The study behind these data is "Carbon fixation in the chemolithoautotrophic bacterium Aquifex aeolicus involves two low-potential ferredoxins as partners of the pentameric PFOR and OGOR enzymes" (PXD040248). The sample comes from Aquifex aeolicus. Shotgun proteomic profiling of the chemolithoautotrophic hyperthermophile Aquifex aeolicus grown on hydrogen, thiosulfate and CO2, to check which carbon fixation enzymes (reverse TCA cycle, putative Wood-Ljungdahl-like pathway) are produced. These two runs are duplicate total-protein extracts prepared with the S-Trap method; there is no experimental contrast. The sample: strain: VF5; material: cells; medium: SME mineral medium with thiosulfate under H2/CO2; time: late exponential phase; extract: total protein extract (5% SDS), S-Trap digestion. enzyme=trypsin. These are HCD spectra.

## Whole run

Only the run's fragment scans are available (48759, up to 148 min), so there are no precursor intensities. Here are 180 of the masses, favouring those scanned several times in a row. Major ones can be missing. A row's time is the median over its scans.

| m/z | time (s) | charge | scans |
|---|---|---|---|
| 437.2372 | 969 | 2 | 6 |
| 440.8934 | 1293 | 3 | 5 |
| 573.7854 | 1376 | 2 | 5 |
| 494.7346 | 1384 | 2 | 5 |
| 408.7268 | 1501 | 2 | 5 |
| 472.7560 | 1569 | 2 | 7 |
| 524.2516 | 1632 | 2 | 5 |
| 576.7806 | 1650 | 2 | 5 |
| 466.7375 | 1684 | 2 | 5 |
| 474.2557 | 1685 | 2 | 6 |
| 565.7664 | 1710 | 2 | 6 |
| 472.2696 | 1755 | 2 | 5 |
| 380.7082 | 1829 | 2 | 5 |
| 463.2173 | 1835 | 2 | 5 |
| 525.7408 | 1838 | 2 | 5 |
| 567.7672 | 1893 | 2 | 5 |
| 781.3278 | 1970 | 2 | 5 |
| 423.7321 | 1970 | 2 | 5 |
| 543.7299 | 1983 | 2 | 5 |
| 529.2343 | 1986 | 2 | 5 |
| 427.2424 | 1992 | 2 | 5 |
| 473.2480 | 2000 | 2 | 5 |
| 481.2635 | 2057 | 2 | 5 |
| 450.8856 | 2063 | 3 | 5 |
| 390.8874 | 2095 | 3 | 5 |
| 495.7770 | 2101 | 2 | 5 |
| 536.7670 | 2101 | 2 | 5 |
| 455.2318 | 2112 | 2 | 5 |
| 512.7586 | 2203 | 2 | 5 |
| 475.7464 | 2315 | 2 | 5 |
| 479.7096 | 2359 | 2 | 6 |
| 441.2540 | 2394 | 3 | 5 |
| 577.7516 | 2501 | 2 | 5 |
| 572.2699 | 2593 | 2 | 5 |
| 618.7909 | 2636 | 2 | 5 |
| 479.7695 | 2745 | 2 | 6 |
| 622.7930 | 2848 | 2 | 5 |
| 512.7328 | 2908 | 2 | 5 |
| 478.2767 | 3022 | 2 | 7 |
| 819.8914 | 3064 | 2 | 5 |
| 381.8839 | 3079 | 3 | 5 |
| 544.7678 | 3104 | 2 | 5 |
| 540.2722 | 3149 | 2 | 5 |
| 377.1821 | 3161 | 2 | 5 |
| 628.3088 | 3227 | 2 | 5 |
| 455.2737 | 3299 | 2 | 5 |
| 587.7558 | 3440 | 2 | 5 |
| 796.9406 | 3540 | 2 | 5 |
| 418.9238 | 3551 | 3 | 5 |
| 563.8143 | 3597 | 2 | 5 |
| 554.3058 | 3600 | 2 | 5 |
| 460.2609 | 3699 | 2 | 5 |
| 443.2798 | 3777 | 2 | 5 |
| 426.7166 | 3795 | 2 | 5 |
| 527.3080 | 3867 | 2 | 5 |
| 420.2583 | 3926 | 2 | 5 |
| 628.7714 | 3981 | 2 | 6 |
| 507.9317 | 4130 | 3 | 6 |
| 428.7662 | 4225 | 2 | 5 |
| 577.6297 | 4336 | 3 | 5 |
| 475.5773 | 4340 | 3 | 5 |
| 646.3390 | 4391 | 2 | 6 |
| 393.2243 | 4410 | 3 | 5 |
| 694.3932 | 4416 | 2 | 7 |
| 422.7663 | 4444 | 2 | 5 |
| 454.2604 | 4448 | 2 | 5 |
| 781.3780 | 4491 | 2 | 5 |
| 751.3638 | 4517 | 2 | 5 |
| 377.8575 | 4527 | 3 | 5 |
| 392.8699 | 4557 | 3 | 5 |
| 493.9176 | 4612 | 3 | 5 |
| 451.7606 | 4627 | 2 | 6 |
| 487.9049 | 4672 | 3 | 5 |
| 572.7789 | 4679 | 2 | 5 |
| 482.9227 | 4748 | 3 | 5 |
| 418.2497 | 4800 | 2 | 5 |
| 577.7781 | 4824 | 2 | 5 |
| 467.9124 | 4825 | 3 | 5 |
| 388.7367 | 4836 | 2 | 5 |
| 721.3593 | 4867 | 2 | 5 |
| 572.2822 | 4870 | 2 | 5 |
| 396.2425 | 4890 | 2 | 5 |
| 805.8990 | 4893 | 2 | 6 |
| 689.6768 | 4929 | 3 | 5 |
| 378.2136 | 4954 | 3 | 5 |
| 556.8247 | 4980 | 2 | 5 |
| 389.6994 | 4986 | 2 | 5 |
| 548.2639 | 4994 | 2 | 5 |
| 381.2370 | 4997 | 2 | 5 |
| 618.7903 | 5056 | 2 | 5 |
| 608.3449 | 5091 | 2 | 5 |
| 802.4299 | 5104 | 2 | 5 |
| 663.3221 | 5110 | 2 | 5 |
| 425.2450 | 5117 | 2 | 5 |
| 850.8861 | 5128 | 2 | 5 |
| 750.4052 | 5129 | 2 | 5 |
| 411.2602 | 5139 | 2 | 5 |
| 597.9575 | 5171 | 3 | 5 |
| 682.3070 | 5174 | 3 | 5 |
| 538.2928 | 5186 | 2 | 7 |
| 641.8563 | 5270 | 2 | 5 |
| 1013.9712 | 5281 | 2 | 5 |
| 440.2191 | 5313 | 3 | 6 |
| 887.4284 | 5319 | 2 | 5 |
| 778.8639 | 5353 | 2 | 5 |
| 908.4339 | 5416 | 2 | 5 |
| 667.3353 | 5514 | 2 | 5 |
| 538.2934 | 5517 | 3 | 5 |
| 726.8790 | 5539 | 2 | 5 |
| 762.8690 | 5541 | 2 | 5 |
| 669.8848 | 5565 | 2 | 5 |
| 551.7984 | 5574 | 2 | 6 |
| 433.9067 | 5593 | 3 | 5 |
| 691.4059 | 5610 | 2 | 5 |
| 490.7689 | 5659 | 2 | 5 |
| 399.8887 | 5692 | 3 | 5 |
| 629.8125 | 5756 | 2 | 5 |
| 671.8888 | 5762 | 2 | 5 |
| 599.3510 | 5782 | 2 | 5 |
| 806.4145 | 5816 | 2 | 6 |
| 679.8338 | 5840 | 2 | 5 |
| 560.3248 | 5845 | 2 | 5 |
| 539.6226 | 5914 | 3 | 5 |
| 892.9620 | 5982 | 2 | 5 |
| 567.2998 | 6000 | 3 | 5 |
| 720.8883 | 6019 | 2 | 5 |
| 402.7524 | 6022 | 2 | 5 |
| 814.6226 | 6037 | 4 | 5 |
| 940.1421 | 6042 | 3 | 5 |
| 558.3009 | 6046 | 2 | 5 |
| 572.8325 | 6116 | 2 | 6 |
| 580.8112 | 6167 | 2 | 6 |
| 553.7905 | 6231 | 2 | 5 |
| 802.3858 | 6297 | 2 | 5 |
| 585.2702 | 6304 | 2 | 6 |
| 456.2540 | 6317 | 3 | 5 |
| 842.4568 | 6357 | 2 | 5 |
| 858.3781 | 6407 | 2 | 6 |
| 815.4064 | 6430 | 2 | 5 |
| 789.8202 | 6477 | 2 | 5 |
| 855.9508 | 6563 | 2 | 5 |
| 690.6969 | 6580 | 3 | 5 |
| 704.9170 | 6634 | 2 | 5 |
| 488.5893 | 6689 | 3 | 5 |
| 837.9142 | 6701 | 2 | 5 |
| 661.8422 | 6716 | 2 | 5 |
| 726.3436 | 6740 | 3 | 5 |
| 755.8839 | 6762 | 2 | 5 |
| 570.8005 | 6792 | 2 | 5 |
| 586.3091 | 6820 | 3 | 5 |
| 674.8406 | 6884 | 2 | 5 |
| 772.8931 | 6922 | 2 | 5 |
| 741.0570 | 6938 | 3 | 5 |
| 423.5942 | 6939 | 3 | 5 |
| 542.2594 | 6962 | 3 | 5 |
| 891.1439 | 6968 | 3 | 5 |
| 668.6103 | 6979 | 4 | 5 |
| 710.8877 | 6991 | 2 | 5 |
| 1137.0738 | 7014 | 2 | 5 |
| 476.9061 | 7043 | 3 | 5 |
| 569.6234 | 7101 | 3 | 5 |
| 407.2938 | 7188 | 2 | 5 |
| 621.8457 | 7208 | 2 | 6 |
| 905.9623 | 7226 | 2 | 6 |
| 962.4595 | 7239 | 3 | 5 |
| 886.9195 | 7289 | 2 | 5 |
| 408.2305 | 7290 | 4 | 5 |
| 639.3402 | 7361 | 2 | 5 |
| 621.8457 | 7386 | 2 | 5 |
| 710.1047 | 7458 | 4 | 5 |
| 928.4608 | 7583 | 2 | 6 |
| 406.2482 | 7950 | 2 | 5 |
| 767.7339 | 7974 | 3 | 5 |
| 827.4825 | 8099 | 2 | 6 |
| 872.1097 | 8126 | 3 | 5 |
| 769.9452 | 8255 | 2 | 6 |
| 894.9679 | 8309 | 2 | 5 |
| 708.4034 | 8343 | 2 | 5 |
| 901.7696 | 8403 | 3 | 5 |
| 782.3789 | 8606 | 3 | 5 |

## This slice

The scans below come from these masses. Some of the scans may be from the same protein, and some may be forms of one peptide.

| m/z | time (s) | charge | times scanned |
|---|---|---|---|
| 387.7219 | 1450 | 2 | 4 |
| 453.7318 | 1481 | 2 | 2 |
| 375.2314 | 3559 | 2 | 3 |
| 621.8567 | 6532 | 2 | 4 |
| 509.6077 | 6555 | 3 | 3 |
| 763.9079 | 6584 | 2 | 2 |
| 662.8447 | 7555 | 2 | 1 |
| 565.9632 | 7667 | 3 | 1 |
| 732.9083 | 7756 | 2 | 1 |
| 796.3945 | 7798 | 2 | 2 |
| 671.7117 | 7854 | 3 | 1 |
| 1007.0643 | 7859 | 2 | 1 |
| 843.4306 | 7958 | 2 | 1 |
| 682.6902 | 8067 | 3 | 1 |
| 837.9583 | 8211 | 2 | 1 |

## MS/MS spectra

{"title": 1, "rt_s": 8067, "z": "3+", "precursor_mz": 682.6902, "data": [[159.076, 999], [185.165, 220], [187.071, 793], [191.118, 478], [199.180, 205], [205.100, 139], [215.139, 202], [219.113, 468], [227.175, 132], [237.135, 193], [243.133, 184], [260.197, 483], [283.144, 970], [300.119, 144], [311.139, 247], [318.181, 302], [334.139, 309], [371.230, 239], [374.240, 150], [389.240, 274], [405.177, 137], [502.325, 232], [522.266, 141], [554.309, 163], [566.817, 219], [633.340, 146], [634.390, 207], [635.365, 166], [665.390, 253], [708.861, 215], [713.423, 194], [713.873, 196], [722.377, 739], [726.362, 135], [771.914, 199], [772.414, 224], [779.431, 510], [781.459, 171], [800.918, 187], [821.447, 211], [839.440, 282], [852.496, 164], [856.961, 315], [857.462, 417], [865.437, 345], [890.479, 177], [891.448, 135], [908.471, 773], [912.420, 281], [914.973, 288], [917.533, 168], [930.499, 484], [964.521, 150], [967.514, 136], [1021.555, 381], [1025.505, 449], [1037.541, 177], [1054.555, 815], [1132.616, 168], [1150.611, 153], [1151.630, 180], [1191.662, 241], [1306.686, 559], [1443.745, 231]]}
Putative IDs:
1) GEFAVVHN[Deamidated]GIIENYLELK (99%)
Identified fragments:
a2 159.076
b2 187.071
int(FA-28) 191.118
int(II-28) 199.180
int(IE-28) 215.139
int(FA) 219.113
int(II) 227.175
int(VH) 237.135
int(IE) 243.133
y2 260.197
int(FAV) 318.181
b3 334.139
y3-18 371.230
y3 389.240
b4 405.177
y4 502.325
y5 665.390
y12^2+ 722.377
y13^2+ 771.914
y13^2+ iso1 772.414
y6 779.431
y14^2+ 821.447
y15^2+ 856.961
y15^2+ iso1 857.462
y7-17 891.448
y7 908.471
b9 912.420
y16^2+ 930.499
y8 1021.555
b10 1025.505
y10 1191.662
y11 1306.686
y12 1443.745

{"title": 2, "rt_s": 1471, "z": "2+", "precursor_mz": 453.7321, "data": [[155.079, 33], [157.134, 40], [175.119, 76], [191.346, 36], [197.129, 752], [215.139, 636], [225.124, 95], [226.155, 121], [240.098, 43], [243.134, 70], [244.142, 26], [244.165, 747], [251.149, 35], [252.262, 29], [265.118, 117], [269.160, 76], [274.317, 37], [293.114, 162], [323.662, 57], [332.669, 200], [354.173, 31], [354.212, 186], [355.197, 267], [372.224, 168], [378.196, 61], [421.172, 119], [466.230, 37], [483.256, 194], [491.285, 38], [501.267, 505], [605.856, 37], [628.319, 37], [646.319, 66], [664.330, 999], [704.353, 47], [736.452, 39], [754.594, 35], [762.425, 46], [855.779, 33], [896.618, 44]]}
Putative IDs:
1) EIYEQPK (99%)
Identified fragments:
a2 215.139
b2-18 225.124
y2-18 226.155
b2 243.134
y2 244.165
int(YE-28) 265.118
int(YE) 293.114
y5-18^2+ 323.662
y5^2+ 332.669
y3-18 354.212
y3-17 355.197
y3 372.224
int(YEQ) 421.172
y4-18 483.256
y4 501.267
y5-18 646.319
y5 664.330

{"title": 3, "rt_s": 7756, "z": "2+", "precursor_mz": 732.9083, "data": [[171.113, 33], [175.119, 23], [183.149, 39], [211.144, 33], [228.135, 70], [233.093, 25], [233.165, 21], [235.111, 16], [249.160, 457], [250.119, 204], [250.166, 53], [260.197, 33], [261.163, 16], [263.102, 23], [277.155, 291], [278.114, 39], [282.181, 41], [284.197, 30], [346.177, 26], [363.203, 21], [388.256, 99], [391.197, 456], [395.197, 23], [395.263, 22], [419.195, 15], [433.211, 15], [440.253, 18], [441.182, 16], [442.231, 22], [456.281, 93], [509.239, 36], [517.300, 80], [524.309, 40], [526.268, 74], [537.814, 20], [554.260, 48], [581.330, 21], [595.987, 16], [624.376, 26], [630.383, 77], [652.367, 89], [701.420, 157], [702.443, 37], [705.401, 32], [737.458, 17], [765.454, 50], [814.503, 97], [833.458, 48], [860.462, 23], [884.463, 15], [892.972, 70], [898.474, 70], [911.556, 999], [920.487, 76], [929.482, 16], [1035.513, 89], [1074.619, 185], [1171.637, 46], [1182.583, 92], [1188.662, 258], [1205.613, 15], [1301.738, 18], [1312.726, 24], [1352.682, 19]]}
Putative IDs:
1) YLNYPIALEGALK (99%)
Identified fragments:
int(PI-28) 183.149
int(PI) 211.144
int(LN) 228.135
a2 249.160
int(NY-28) 250.119
y2 260.197
b2 277.155
int(NY) 278.114
int(PIA) 282.181
a3 363.203
y4 388.256
b3 391.197
int(PIAL) 395.263
y9^2+ 456.281
y5 517.300
int(PIALE) 524.309
a4 526.268
y10^2+ 537.814
b4 554.260
int(PIALEG) 581.330
y6 630.383
y7 701.420
y8 814.503
y9 911.556
y10 1074.619
y11-17 1171.637
y11 1188.662
b11 1205.613
y12 1301.738

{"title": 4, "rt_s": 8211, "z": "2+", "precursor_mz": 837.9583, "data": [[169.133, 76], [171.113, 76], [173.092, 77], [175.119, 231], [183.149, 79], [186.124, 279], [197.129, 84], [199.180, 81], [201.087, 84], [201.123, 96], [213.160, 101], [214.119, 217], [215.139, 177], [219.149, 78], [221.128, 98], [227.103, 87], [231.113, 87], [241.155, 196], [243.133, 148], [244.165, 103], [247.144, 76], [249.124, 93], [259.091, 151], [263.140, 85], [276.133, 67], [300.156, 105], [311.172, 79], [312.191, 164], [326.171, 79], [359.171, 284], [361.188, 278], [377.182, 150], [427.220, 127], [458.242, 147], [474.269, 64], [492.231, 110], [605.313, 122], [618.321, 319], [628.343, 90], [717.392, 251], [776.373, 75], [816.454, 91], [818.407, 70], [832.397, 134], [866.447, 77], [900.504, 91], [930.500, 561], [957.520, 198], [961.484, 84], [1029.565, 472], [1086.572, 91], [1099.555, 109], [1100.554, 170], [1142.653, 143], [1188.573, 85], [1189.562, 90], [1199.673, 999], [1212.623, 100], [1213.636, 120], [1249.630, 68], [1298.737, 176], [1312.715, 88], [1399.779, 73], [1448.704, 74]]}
Putative IDs:
1) GAFTVGLVNVVGSAIDR (99%)
Identified fragments:
int(GL) 171.113
y1 175.119
int(VN-28) 186.124
int(TV) 201.123
int(LV) 213.160
int(VN) 214.119
int(FT-28) 221.128
int(FT-18) 231.113
int(FT) 249.124
b3 276.133
int(AID) 300.156
b4-18 359.171
b4 377.182
b5-18 458.242
y4 474.269
y6 618.321
b7-18 628.343
y7 717.392
y8 816.454
y9 930.500
y10 1029.565
y11 1142.653
y12 1199.673
y13 1298.737
y14 1399.779

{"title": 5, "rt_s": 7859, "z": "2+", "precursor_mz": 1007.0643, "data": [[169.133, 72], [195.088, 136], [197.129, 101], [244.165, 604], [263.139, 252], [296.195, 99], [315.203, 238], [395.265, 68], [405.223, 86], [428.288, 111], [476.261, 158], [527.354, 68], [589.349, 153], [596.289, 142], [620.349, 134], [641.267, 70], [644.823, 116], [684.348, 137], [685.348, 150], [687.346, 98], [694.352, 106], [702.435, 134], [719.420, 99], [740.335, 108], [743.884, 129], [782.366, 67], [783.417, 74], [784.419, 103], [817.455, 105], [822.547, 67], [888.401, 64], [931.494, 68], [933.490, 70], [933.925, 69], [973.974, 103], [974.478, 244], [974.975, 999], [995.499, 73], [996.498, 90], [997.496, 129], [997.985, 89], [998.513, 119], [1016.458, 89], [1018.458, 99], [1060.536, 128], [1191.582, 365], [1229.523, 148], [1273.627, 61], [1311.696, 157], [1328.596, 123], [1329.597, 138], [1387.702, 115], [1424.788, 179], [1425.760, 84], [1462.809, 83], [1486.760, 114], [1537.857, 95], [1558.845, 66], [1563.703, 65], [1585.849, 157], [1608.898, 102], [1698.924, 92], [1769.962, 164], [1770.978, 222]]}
Putative IDs:
1) HGPIALIDENMPVVVIAPK (99%)
Identified fragments:
int(PV-28) 169.133
b2 195.088
int(PV) 197.129
y2 244.165
int(PVV) 296.195
y3 315.203
int(PIAL) 395.265
b4 405.223
y4 428.288
b5 476.261
y5 527.354
b6 589.349
b11^2+ 596.289
b12^2+ 644.823
b13-18^2+ 685.348
b13^2+ 694.352
b7 702.435
b14^2+ 743.884
b15-18^2+ 784.419
b8 817.455
y8 822.547
b10 1060.536
b11 1191.582
y12 1311.696
b13 1387.702
y13 1424.788
b14 1486.760
y14 1537.857
b15 1585.849
y15 1608.898
b16 1698.924
b17 1769.962
b17 iso1 1770.978

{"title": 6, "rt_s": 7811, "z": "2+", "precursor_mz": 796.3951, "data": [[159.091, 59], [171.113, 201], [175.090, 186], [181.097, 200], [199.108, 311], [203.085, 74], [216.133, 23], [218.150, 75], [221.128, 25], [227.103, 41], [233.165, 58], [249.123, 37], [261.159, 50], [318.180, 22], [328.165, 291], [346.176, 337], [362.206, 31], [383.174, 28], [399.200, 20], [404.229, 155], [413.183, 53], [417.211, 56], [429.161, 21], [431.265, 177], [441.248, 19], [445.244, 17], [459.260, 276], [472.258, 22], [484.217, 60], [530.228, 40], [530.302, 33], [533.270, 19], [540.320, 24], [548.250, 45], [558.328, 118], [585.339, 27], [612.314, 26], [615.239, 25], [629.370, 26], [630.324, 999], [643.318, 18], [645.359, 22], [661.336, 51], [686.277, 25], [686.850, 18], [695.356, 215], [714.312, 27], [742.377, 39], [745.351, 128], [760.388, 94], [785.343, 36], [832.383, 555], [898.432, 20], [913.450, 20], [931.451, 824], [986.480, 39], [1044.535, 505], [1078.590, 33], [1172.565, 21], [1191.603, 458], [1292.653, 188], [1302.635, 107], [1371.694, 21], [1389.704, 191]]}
Putative IDs: no reliable match

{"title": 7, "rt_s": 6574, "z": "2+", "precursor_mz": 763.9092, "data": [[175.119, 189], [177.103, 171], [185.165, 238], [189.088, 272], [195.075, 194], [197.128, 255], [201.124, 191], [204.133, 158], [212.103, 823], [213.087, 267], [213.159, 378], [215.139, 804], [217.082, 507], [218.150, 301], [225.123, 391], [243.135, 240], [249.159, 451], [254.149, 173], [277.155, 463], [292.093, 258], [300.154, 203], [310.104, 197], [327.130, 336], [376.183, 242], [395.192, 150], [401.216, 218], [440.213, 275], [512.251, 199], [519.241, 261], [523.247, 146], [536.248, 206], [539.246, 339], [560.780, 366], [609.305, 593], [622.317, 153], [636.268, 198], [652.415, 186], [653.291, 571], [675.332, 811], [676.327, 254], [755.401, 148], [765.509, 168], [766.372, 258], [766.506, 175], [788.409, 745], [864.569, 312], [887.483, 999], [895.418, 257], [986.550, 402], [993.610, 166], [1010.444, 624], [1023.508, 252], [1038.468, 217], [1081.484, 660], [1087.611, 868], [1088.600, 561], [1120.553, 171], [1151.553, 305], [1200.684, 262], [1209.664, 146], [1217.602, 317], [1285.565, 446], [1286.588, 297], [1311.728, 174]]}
Putative IDs:
1) NPDITVVLGVNEEK (90%)
Identified fragments:
b2-17 195.075
b2 212.103
b3-17 310.104
b3 327.130
b4 440.213
y4 519.241
b5-18 523.247
b6-18 622.317
y6 675.332
precursor-17^2+ 755.401
y7 788.409
y8 887.483
y9 986.550
y11 1200.684

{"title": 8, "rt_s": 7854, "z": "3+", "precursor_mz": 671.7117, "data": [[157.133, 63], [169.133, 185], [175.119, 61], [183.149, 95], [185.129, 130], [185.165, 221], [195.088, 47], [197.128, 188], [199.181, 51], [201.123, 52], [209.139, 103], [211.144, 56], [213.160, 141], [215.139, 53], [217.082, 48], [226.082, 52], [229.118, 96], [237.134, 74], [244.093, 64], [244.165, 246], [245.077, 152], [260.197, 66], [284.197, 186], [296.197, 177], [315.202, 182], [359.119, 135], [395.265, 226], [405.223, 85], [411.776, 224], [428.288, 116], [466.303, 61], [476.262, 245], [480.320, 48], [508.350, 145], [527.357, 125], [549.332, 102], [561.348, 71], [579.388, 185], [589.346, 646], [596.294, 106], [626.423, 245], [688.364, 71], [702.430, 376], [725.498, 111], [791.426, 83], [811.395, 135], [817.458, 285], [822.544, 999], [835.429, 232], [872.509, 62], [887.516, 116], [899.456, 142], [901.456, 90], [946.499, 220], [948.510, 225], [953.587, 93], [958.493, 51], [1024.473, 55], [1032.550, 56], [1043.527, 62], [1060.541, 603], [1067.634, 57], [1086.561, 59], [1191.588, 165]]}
Same neutral mass as scan 5, at another charge and at about the same time. Recurring here: scan 5's b10, b11, b11^2+, y2, y3, y4, y5 and y8.
Putative IDs:
1) HGPIALIDENMPVVVIAPK (99%)
Identified fragments:
int(IA-28) 157.133
int(PV-28) 169.133
int(PI-28) 183.149
int(IA) 185.129
int(VI-28) 185.165
b2 195.088
int(PV) 197.128
int(ID-28) 201.123
int(PI) 211.144
int(VI) 213.160
int(DE-28) 217.082
int(EN-18) 226.082
int(ID) 229.118
int(EN) 244.093
y2 244.165
int(DE) 245.077
int(VIA) 284.197
int(PVV) 296.197
y3 315.202
int(DEN) 359.119
int(PIAL) 395.265
b4 405.223
y8^2+ 411.776
y4 428.288
b5 476.262
int(PIALI) 508.350
y5 527.357
a6 561.348
int(PVVVIA) 579.388
b6 589.346
b11^2+ 596.294
y6 626.423
b7 702.430
y7 725.498
b8 817.458
y8 822.544
b9 946.499
y9 953.587
a10 1032.550
b10 1060.541
y10 1067.634
b11 1191.588

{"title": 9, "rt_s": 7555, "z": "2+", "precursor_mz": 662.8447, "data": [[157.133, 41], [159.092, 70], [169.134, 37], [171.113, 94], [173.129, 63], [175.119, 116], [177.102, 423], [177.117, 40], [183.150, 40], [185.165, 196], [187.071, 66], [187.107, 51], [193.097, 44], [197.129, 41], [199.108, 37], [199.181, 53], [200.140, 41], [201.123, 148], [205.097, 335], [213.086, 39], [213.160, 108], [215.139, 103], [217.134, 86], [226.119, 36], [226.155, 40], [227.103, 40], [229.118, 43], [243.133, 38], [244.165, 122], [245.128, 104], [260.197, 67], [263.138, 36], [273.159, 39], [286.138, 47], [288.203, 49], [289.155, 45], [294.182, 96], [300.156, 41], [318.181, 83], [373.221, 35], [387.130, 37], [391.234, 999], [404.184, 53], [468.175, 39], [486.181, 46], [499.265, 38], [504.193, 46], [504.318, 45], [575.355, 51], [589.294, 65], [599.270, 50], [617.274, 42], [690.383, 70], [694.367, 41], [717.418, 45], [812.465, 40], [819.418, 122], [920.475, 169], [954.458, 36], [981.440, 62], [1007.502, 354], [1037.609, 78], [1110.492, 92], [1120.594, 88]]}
Putative IDs:
1) GFLSTEDAIPFK (99%)
Identified fragments:
int(LS-28) 173.129
a2 177.102
int(DA) 187.071
int(LS) 201.123
b2 205.097
int(PF-28) 217.134
int(PF) 245.128
y2 294.182
int(DAI) 300.156
b3 318.181
y3-18 373.221
y3 391.234
y4 504.318
y5 575.355
y6 690.383
y7 819.418
y8 920.475
y9 1007.502
y10 1120.594

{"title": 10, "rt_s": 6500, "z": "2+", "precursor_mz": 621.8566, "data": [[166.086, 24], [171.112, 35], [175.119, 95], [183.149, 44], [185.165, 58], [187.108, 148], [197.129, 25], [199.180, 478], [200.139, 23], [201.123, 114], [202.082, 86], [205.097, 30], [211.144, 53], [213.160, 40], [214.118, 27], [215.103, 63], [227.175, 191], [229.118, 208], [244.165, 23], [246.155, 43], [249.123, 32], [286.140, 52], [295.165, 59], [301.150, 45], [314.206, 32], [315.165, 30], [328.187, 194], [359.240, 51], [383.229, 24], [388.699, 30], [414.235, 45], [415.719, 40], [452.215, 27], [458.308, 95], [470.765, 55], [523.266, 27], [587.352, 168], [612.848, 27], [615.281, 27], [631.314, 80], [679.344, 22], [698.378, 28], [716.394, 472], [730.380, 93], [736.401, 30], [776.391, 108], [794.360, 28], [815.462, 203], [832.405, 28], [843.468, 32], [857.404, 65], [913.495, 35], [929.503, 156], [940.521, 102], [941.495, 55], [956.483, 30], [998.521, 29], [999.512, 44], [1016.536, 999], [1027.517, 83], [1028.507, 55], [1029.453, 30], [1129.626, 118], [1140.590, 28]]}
Putative IDs:
1) ILSNVEEVLAR (99%)
Identified fragments:
y1 175.119
int(VL-28) 185.165
a2 199.180
int(LS) 201.123
int(SN) 202.082
int(VL) 213.160
int(NV) 214.118
b2 227.175
int(VE) 229.118
y2 246.155
int(SNV) 301.150
b3 314.206
int(LSN) 315.165
y3 359.240
int(LSNV) 414.235
y4 458.308
y5 587.352
precursor-18^2+ 612.848
y6-18 698.378
y6 716.394
y7 815.462
y8 929.503
y9-18 998.521
y9-17 999.512
y9 1016.536
y10 1129.626
Likely interfering peptide: FGVPLVGVNEGR, charge 2, m/z 622.34; its peaks: b2 205.097, y6 631.314, y7 730.380, y8 843.468, y9 940.521

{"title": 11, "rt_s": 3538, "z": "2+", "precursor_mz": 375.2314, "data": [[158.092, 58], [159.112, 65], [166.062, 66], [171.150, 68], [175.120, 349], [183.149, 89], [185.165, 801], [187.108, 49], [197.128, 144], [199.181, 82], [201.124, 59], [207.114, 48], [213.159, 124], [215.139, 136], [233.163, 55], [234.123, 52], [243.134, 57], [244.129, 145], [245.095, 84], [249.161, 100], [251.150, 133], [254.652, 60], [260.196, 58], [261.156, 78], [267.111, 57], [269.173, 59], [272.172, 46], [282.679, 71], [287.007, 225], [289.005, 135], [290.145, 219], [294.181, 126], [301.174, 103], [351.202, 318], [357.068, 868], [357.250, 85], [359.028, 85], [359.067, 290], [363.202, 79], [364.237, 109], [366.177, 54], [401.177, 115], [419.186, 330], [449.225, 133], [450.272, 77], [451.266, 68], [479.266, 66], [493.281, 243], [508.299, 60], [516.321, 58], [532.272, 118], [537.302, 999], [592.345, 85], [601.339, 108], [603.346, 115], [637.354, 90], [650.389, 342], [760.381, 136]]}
Putative IDs:
1) VISVGFK (99%)
Identified fragments:
a2 185.165
b2 213.159
int(SVG) 244.129
y2 294.181
y3 351.202
y4 450.272
y5 537.302
b6 603.346
y6 650.389
Likely interfering peptide: LLHEVIEDR, charge 3, m/z 375.21; its peaks: y1 175.120, y2 290.145, b3 364.237, y3 419.186, y4 532.272, b5 592.345, y6 760.381

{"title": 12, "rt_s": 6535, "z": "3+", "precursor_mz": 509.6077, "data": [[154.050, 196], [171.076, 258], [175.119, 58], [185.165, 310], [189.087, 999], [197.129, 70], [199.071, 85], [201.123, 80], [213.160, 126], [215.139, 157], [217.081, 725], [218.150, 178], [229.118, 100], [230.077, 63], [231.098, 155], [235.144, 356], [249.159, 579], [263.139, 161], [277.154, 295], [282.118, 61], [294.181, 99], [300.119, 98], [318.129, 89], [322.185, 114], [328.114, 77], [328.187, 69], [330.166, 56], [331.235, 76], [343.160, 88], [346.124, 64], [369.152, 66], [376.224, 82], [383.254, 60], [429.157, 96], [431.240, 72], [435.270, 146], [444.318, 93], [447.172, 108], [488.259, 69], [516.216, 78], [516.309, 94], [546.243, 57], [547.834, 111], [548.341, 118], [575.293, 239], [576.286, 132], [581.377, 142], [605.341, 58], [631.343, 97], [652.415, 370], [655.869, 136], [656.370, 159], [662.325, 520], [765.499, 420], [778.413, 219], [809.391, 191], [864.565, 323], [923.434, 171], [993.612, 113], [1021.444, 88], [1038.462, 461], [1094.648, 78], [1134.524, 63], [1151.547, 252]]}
Putative IDs:
1) SETDTEVIAHLIAK (99%)
Identified fragments:
a2 189.087
b2-18 199.071
y2-17 201.123
b2 217.081
y2 218.150
b3-18 300.119
b3 318.129
int(IAH) 322.185
int(ETD-18) 328.114
int(TEV) 330.166
y3 331.235
int(ETD) 346.124
y7^2+ 383.254
int(IAHL) 435.270
y4 444.318
int(ETDT) 447.172
y10^2+ 547.834
y5 581.377
y11^2+ 605.341
y6 652.415
y12^2+ 655.869
y12^2+ iso1 656.370
y7 765.499
y8 864.565
y9 993.612
y10 1094.648
Likely interfering peptide: IYVLDNFSSGHFK, charge 3, m/z 509.59; its peaks: b2 277.154, y2 294.181, b3 376.224, y3 431.240, y4 488.259, y5 575.293, y6 662.325, y7 809.391, y8 923.434, y9 1038.462, y10 1151.547

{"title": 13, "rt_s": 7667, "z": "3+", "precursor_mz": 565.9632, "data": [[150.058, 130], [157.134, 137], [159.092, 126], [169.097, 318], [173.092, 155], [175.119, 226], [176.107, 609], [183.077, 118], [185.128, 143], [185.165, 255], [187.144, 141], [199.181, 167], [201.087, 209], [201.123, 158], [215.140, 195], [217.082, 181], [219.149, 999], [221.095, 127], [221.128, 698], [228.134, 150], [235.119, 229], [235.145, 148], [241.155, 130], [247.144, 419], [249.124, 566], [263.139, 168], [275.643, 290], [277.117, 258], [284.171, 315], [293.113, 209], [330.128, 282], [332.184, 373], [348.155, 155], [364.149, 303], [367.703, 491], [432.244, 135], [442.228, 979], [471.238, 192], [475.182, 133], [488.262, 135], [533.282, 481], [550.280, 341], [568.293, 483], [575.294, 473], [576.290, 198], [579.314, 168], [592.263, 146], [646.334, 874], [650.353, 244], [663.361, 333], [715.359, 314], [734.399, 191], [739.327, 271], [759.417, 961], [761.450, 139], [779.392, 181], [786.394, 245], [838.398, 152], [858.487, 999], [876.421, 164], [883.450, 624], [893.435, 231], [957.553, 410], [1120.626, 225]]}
Putative IDs:
1) VFEAEYVVLASGFHK (99%)
Identified fragments:
a2 219.149
b2 247.144
y2 284.171
int(EAE) 330.128
int(FEA) 348.155
int(AEY) 364.149
y4-17 471.238
y4 488.262
y5 575.294
y6 646.334
b6 739.327
y7 759.417
b7 838.398
y8 858.487
y9 957.553
y10 1120.626

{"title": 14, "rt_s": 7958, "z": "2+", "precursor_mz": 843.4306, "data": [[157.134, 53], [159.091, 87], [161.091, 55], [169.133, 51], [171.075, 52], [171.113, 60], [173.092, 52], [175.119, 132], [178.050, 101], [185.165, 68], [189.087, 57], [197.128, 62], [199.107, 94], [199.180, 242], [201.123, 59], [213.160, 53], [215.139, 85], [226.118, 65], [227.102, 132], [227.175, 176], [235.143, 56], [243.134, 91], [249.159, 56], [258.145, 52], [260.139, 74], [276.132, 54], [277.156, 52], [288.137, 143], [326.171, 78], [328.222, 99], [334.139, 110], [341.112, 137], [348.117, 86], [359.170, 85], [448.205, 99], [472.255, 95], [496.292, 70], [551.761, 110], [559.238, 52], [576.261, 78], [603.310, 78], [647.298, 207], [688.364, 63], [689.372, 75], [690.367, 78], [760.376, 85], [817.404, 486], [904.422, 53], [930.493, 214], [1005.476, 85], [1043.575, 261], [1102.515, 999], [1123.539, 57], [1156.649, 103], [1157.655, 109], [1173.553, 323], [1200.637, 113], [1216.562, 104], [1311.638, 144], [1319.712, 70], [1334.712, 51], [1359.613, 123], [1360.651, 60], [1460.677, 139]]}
Putative IDs:
1) FAGVPTEVIYASEFR (90%)
Identified fragments:
y1 175.119
b3 276.132
b5 472.255
y11 1311.638
Likely interfering peptide: LITWAPTWDEAVER, charge 2, m/z 843.93; its peaks: b2 227.175, b3 328.222, y5 603.310, y7 904.422, y9 1102.515, y10 1173.553, y12 1460.677

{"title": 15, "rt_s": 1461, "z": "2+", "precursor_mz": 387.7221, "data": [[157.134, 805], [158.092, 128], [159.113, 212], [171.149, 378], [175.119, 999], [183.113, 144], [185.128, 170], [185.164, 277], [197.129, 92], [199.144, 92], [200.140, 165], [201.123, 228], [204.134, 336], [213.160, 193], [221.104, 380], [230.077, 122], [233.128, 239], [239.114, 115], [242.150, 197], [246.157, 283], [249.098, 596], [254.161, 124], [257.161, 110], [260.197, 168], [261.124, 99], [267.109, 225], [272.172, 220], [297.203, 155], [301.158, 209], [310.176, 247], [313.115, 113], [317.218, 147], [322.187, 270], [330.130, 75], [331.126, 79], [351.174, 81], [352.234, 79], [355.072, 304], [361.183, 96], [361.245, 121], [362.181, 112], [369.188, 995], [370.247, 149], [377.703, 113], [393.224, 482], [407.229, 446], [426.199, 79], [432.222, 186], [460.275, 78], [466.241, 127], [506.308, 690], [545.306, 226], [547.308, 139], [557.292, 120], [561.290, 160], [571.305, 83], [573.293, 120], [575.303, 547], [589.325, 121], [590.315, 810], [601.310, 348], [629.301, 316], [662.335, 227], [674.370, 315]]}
Putative IDs:
1) AINDTLK (75%)
2) AKEEGIK (10%)
More than one peptide fits the precursor and some of the fragments.
Identified fragments for the leading candidate:
a2 157.134
b2 185.128
y2 260.197
y3 361.245
y5-17 573.293
y5 590.315

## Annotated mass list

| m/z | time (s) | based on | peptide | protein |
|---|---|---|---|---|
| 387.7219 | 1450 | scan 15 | AINDTLK (uncertain) | glmS, if the peptide is right |
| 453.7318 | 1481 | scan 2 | EIYEQPK | glmS |
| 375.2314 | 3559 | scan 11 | VISVGFK | glmS |
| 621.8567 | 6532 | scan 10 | ILSNVEEVLAR | glmS |
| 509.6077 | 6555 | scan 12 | SETDTEVIAHLIAK | glmS |
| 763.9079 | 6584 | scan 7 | NPDITVVLGVNEEK | gap |
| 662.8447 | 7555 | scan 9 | GFLSTEDAIPFK | glmS |
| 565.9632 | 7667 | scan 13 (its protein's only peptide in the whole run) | VFEAEYVVLASGFHK | FAD/NAD(P)-binding domain-containing protein (O66724) (rests on one peptide) |
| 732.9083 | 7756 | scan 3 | YLNYPIALEGALK | glmS |
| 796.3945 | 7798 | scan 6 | unassigned | - |
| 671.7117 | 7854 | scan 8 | HGPIALIDENMPVVVIAPK | glmS |
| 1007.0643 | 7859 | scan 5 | HGPIALIDENMPVVVIAPK | glmS |
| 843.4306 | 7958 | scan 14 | FAGVPTEVIYASEFR | glmS |
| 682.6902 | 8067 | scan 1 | GEFAVVHN[Deamidated]GIIENYLELK | glmS |
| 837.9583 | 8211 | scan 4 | GAFTVGLVNVVGSAIDR | glmS |

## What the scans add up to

- Scans 1, 2, 3, 4, 5, 8, 9, 10, 11, 12 and 14: 10 peptides of Glutamine--fructose-6-phosphate aminotransferase [isomerizing] (glmS, O66648). These scans cover residues 93-110, 122-135, 255-261, 269-280, 309-323, 358-374, 457-469, 488-506, 513-523 and 527-533 of its 592 residues. Scan 15 may belong here too.